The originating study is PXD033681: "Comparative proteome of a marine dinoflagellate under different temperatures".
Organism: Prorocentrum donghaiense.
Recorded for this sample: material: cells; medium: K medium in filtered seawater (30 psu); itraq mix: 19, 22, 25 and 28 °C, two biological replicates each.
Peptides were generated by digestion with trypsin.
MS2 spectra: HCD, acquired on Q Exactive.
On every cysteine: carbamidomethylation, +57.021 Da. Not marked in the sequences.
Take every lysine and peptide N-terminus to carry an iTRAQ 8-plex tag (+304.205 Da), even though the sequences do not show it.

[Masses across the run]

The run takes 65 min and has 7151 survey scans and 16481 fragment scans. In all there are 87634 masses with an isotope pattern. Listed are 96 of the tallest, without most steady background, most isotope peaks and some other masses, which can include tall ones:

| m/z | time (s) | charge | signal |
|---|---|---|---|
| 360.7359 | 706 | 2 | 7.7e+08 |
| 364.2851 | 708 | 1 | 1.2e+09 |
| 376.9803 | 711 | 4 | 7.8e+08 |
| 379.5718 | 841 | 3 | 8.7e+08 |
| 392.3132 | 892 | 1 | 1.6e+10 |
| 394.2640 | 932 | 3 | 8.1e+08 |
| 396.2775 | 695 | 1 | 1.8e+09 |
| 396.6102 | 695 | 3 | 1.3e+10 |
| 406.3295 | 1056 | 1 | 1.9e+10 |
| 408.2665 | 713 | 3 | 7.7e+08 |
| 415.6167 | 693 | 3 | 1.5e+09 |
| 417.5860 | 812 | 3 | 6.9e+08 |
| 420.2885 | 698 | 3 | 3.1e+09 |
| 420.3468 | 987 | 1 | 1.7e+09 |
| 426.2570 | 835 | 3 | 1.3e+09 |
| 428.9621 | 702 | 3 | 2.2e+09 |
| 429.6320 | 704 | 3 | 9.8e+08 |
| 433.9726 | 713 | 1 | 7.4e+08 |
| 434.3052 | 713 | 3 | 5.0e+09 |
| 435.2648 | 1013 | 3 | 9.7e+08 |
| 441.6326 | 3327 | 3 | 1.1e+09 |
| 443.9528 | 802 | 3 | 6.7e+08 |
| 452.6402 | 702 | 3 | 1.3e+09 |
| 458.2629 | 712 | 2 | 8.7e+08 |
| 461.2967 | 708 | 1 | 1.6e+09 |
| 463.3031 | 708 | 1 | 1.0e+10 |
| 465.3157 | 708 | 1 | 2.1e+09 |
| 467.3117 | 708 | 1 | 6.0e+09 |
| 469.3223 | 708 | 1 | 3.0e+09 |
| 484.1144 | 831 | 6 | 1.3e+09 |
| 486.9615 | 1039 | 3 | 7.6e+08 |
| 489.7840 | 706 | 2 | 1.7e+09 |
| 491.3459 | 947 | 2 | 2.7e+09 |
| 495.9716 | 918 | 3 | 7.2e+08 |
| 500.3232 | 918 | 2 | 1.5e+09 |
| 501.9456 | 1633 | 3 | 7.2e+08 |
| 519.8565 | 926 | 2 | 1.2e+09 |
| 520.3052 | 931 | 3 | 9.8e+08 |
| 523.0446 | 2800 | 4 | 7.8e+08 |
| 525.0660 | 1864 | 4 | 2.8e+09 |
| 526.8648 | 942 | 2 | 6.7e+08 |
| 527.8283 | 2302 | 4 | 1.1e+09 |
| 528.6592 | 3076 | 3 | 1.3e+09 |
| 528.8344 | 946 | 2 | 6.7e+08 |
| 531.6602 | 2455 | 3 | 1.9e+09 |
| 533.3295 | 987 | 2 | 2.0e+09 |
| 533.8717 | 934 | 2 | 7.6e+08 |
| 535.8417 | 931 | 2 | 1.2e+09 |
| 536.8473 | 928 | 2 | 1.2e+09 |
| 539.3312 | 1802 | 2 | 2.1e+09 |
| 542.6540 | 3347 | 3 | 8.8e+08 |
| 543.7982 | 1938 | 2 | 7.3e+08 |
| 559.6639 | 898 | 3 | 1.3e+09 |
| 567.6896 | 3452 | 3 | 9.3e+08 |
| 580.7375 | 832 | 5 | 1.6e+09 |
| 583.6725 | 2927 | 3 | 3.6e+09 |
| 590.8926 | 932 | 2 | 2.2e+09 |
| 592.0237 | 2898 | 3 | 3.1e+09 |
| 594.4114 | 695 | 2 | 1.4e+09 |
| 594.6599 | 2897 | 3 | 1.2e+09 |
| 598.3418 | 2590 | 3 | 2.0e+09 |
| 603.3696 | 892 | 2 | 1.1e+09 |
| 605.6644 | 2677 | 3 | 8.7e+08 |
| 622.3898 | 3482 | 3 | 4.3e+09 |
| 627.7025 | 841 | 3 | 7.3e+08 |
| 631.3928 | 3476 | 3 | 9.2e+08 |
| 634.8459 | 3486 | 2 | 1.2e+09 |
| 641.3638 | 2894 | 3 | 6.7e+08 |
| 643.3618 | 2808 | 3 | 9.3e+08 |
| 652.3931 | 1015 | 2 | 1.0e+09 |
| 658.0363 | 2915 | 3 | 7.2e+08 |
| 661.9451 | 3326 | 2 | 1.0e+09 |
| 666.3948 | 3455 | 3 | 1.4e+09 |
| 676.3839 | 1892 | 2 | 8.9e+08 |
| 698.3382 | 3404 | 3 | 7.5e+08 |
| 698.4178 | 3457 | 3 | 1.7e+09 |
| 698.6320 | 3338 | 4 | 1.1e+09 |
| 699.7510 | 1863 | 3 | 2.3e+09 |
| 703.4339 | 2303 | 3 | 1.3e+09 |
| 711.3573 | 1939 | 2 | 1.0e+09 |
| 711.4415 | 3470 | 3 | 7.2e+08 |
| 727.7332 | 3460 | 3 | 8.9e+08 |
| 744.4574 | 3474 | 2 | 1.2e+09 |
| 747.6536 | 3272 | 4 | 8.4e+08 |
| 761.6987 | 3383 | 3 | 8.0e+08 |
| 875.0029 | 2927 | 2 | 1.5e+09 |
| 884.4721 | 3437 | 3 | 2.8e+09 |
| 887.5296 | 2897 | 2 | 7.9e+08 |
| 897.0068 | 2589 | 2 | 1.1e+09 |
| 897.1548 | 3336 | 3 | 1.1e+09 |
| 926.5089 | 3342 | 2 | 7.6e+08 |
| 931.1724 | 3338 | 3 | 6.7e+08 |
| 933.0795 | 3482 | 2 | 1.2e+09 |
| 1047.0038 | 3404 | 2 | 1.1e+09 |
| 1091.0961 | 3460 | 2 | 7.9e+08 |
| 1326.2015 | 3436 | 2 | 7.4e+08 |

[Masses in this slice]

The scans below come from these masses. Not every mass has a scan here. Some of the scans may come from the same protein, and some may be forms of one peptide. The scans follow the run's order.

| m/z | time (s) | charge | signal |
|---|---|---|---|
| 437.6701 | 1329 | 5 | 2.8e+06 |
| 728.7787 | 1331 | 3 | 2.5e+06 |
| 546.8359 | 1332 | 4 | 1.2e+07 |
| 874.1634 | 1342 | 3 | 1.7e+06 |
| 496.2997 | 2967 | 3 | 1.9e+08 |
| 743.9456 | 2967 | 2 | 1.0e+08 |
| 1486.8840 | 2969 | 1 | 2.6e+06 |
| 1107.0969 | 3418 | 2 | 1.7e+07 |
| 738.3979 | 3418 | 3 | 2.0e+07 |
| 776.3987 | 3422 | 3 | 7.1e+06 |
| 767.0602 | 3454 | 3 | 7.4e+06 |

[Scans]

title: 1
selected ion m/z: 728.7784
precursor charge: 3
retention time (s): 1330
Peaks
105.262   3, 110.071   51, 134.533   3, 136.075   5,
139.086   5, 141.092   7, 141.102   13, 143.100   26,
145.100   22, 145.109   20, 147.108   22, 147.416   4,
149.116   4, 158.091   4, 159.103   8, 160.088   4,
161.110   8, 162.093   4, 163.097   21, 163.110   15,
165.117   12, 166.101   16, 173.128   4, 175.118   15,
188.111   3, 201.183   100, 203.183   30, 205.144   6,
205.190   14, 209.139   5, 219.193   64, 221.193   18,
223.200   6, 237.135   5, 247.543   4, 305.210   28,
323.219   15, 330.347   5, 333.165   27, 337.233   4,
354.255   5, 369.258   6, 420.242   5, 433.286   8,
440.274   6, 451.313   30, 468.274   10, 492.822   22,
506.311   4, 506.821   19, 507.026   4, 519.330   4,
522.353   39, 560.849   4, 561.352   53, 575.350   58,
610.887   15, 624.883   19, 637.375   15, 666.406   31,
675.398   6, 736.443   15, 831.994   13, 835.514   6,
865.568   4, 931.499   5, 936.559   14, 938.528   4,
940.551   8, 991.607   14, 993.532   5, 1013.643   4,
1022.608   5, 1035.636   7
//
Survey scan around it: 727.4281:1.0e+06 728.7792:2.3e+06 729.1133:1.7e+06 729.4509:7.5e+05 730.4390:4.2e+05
Best hit: KQFHVTVVDAK (0.99)
Protein: FAD/NAD(P)-binding domain-containing protein (PCOR1329_LOCUS173, A0ABN9PA78, Prorocentrum cordatum)
Peak annotations:
451.31,y(1)
522.35,y(2)
637.38,y(3)
736.44,y(4)
835.51,y(5)
936.56,y(6)
1035.64,y(7)
369.26,b(1)^2
865.57,b(2)
433.29,b(2)^2
506.82,b(3)^2
575.35,b(4)^2
624.88,b(5)^2
675.40,b(6)^2
831.99,b(9)^2
666.41,b(6)-H2O^2
110.07,imm H
305.21,cleaved tag

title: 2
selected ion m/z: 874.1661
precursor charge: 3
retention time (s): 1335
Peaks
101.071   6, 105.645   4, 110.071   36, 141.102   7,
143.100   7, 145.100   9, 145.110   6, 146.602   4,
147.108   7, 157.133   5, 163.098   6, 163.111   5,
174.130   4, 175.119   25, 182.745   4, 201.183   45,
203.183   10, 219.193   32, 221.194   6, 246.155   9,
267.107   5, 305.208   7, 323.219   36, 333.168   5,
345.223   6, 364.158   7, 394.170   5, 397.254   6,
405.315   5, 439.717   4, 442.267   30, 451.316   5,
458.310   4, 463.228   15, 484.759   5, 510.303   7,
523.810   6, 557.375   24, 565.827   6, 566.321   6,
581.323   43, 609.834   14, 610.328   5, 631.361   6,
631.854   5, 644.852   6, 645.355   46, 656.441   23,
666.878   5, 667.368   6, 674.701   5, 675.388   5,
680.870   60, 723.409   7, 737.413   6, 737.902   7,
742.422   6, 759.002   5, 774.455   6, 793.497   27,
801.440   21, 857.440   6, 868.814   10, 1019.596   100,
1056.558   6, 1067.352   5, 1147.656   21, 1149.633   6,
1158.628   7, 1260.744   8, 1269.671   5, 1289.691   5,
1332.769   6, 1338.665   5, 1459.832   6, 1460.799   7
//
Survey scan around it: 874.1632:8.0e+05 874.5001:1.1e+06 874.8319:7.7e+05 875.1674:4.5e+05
Best hit: none found

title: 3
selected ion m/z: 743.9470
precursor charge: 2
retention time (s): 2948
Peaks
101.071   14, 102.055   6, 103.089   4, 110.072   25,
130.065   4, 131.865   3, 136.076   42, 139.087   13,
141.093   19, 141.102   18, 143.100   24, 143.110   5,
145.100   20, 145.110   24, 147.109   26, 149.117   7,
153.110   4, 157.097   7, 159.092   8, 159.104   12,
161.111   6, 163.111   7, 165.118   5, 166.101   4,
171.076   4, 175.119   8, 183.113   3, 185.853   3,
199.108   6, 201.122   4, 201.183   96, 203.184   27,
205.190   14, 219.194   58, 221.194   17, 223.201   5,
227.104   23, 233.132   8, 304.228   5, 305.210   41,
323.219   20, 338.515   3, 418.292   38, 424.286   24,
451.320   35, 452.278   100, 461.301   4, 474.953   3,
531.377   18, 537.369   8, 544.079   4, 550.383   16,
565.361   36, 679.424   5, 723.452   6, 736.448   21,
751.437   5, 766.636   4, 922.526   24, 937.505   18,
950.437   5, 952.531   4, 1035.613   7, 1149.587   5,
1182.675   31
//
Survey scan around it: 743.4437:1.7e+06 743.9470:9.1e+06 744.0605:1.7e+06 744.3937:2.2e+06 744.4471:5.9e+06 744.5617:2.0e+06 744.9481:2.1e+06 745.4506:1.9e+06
Best hit: FIWGEVK (0.99)
Protein: FAD/NAD(P)-binding domain-containing protein (PCOR1329_LOCUS173, A0ABN9PA78, Prorocentrum cordatum)
Peak annotations:
451.32,y(1)
550.38,y(2)
679.42,y(3)
736.45,y(4)
922.53,y(5)
1035.61,y(6)
452.28,b(1)
565.36,b(2)
751.44,b(3)
937.51,b(5)
424.29,a(1)
537.37,a(2)
723.45,a(3)
102.06,imm E
159.09,imm W
305.21,cleaved tag

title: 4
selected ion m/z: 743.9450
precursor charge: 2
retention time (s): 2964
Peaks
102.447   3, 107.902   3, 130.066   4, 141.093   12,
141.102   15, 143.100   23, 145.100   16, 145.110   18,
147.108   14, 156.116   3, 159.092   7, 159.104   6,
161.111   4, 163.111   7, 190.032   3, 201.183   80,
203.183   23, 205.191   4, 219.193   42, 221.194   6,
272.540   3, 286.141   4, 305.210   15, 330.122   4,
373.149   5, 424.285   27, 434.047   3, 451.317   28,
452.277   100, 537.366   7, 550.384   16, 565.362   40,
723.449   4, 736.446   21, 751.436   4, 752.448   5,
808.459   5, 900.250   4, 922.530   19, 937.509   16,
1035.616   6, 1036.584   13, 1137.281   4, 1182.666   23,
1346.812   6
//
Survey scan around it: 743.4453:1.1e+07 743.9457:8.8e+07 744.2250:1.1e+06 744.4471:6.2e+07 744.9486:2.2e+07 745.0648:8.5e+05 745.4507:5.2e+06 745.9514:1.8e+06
The same precursor as scan 3 and at about the same time. Shared peaks include that scan's b(2), b(3), b(5), y(1), y(2), y(4), y(5) and y(6).
Best hit: FIWGEVK (0.99)
Protein: FAD/NAD(P)-binding domain-containing protein (PCOR1329_LOCUS173, A0ABN9PA78, Prorocentrum cordatum)
Peak annotations:
451.32,y(1)
550.38,y(2)
736.45,y(4)
922.53,y(5)
1035.62,y(6)
452.28,b(1)
565.36,b(2)
751.44,b(3)
808.46,b(4)
937.51,b(5)
1036.58,b(6)
424.29,a(1)
537.37,a(2)
723.45,a(3)
373.15,internal-WGE
159.09,imm W
305.21,cleaved tag

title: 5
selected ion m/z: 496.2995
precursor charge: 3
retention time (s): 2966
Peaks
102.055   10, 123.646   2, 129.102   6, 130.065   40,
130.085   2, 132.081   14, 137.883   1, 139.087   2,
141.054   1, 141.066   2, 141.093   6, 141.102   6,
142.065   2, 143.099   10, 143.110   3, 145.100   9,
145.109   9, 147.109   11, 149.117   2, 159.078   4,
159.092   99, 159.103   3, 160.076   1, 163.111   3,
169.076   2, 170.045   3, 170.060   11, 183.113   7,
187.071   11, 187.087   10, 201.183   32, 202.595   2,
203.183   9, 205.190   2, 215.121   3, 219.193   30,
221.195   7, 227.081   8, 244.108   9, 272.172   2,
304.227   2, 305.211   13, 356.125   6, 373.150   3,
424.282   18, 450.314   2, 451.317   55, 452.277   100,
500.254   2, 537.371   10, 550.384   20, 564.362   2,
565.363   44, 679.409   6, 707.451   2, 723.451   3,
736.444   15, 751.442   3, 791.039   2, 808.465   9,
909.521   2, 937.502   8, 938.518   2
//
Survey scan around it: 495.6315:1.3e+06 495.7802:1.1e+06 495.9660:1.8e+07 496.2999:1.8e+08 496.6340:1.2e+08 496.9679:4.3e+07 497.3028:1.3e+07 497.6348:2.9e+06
The same neutral mass as scan 4, at another charge and at about the same time. Recurring here: scan 4's b(1), b(2), b(3), b(4), b(5), y(1), y(2) and y(4).
Best hit: FIWGEVK (0.98)
Protein: FAD/NAD(P)-binding domain-containing protein (PCOR1329_LOCUS173, A0ABN9PA78, Prorocentrum cordatum)
Peak annotations:
451.32,y(1)
550.38,y(2)
736.44,y(4)
452.28,b(1)
565.36,b(2)
751.44,b(3)
808.47,b(4)
937.50,b(5)
424.28,a(1)
537.37,a(2)
723.45,a(3)
187.07,internal-GE
244.11,internal-WG
373.15,internal-WGE
102.06,imm E
159.09,imm W
305.21,cleaved tag

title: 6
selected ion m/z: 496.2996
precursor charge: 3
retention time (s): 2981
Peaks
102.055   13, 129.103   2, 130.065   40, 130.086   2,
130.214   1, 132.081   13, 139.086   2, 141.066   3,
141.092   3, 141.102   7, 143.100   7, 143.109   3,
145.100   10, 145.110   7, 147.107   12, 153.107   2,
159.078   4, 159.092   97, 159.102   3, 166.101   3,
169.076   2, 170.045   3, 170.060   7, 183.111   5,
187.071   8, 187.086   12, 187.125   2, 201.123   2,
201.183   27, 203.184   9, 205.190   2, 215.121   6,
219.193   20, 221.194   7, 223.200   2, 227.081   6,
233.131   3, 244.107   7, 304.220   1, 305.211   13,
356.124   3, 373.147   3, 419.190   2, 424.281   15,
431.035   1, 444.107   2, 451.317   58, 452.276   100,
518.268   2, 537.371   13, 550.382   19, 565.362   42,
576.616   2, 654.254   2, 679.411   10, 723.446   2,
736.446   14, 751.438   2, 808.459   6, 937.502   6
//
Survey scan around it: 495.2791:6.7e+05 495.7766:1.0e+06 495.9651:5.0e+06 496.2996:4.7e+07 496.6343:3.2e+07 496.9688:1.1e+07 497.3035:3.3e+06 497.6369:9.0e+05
Same precursor as scan 5 and at about the same time. Shared peaks include that scan's b(1), b(2), b(3), b(4), b(5), y(1), y(2) and y(4).
Best hit: FIWGEVK (0.98)
Protein: FAD/NAD(P)-binding domain-containing protein (PCOR1329_LOCUS173, A0ABN9PA78, Prorocentrum cordatum)
Peak annotations:
451.32,y(1)
550.38,y(2)
736.45,y(4)
452.28,b(1)
565.36,b(2)
751.44,b(3)
808.46,b(4)
937.50,b(5)
424.28,a(1)
537.37,a(2)
723.45,a(3)
187.07,internal-GE
244.11,internal-WG
373.15,internal-WGE
102.06,imm E
159.09,imm W
305.21,cleaved tag

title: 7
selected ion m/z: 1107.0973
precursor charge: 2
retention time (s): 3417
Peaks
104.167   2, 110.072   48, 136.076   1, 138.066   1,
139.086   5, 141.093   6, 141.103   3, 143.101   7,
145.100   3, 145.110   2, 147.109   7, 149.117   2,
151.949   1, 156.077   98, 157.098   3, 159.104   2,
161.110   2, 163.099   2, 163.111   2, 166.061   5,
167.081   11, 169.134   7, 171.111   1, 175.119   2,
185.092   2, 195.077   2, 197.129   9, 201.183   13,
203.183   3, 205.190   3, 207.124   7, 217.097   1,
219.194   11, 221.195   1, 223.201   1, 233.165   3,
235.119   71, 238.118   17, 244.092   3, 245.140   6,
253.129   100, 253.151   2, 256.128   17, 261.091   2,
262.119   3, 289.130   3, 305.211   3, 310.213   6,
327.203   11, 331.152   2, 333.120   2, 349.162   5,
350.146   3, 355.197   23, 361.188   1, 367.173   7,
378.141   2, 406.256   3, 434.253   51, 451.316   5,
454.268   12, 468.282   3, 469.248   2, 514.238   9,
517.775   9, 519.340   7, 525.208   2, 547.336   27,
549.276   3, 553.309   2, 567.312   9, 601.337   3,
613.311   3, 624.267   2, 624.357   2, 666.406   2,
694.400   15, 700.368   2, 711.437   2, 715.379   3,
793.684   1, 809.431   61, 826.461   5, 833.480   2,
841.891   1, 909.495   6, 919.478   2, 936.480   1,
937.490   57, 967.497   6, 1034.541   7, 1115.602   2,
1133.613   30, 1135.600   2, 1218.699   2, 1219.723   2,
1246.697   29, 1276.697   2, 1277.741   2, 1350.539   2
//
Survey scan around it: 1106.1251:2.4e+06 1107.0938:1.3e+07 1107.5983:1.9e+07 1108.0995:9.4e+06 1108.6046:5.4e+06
Best hit: ELFDQPVLPSAVVFNPH (0.99)
Protein: FACT complex subunit (PCOR1329_LOCUS72077, A0ABN9WZM5, Prorocentrum cordatum)
Peak annotations:
156.08,y(1)
253.13,y(2)
367.17,y(3)
514.24,y(4)
613.31,y(5)
967.50,y(9)
1276.70,y(12)
434.25,b(1)
547.34,b(2)
694.40,b(3)
809.43,b(4)
937.49,b(5)
1034.54,b(6)
1133.61,b(7)
1246.70,b(8)
138.07,y(1)-H2O
235.12,y(2)-H2O
349.16,y(3)-H2O
350.15,y(3)-NH3
919.48,b(5)-H2O
1115.60,b(7)-H2O
406.26,a(1)
519.34,a(2)
666.41,a(3)
909.50,a(5)
1218.70,a(8)
157.10,internal-PS-CO
167.08,internal-PS-H2O
169.13,internal-PV-CO
171.11,internal-AV
185.09,internal-PS
197.13,internal-PV
238.12,internal-PSA-H2O
244.09,internal-DQ
256.13,internal-PSA
262.12,internal-FN
310.21,internal-PVL
355.20,internal-PSAV
361.19,internal-VFN
454.27,internal-PSAVV
601.34,internal-PSAVVF
110.07,imm H
305.21,cleaved tag

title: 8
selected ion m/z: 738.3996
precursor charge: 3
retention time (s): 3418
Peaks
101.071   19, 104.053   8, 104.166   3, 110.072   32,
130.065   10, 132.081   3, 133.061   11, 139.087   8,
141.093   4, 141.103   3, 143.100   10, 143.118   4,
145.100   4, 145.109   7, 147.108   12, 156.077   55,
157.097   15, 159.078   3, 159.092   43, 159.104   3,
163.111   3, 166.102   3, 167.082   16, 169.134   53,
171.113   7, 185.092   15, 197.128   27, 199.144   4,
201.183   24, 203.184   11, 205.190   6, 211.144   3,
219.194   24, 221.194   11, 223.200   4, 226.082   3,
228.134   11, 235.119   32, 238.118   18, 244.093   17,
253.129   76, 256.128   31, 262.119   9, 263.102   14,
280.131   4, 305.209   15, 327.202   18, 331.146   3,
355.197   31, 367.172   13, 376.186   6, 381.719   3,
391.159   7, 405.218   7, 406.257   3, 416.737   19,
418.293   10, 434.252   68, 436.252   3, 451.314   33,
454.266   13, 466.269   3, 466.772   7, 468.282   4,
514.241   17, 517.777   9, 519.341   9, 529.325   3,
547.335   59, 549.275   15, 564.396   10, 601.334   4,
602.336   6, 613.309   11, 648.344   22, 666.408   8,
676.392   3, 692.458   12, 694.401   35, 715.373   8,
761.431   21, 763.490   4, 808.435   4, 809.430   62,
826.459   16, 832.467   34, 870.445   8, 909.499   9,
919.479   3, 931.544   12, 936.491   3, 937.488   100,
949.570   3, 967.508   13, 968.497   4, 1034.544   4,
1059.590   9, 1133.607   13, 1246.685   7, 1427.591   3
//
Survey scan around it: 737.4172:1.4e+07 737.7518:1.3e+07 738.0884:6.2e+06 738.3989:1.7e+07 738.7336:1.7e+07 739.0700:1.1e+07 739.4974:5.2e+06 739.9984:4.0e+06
The same neutral mass as scan 7, at another charge and at about the same time. Recurring here: scan 7's b(7), b(8), y(1), y(2), y(3), y(4), y(5) and y(9).
Best hit: ELFDQPVLPSAVVFNPH (0.99)
Protein: FACT complex subunit (PCOR1329_LOCUS72077, A0ABN9WZM5, Prorocentrum cordatum)
Peak annotations:
156.08,y(1)
253.13,y(2)
367.17,y(3)
514.24,y(4)
613.31,y(5)
870.45,y(8)
967.51,y(9)
434.25,b(1)
547.34,b(2)
694.40,b(3)
809.43,b(4)
937.49,b(5)
1034.54,b(6)
1133.61,b(7)
1246.69,b(8)
235.12,y(2)-H2O
529.33,b(2)-H2O
676.39,b(3)-H2O
919.48,b(5)-H2O
406.26,a(1)
519.34,a(2)
666.41,a(3)
909.50,a(5)
238.12,internal-PSA-H2O
256.13,internal-PSA
355.20,internal-PSAV
376.19,internal-LFD
391.16,internal-FDQ
454.27,internal-PSAVV
601.33,internal-PSAVVF
101.07,imm Q
110.07,imm H
305.21,cleaved tag

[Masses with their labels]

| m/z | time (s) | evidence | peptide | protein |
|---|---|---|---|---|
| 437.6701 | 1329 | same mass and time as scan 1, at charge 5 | KQFHVTVVDAK | FAD/NAD(P)-binding domain-containing protein (A0ABN9PA78) |
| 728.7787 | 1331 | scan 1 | KQFHVTVVDAK | FAD/NAD(P)-binding domain-containing protein (A0ABN9PA78) |
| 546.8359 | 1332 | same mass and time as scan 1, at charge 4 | KQFHVTVVDAK | FAD/NAD(P)-binding domain-containing protein (A0ABN9PA78) |
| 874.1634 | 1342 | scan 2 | unlabelled | - |
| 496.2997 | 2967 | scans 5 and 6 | FIWGEVK | FAD/NAD(P)-binding domain-containing protein (A0ABN9PA78) |
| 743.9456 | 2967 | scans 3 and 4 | FIWGEVK | FAD/NAD(P)-binding domain-containing protein (A0ABN9PA78) |
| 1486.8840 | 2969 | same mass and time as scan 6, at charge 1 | FIWGEVK | FAD/NAD(P)-binding domain-containing protein (A0ABN9PA78) |
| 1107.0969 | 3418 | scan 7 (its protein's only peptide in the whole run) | ELFDQPVLPSAVVFNPH | FACT complex subunit (A0ABN9WZM5) (rests on one peptide) |
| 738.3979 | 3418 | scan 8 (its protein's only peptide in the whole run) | ELFDQPVLPSAVVFNPH | FACT complex subunit (A0ABN9WZM5) (rests on one peptide) |
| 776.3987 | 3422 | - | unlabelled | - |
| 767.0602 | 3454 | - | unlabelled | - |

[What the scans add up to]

- Scans 1, 3, 4, 5 and 6: 2 peptides of FAD/NAD(P)-binding domain-containing protein (PCOR1329_LOCUS173, A0ABN9PA78, Prorocentrum cordatum). These scans cover residues 30-36 and 513-523 of its 986 residues.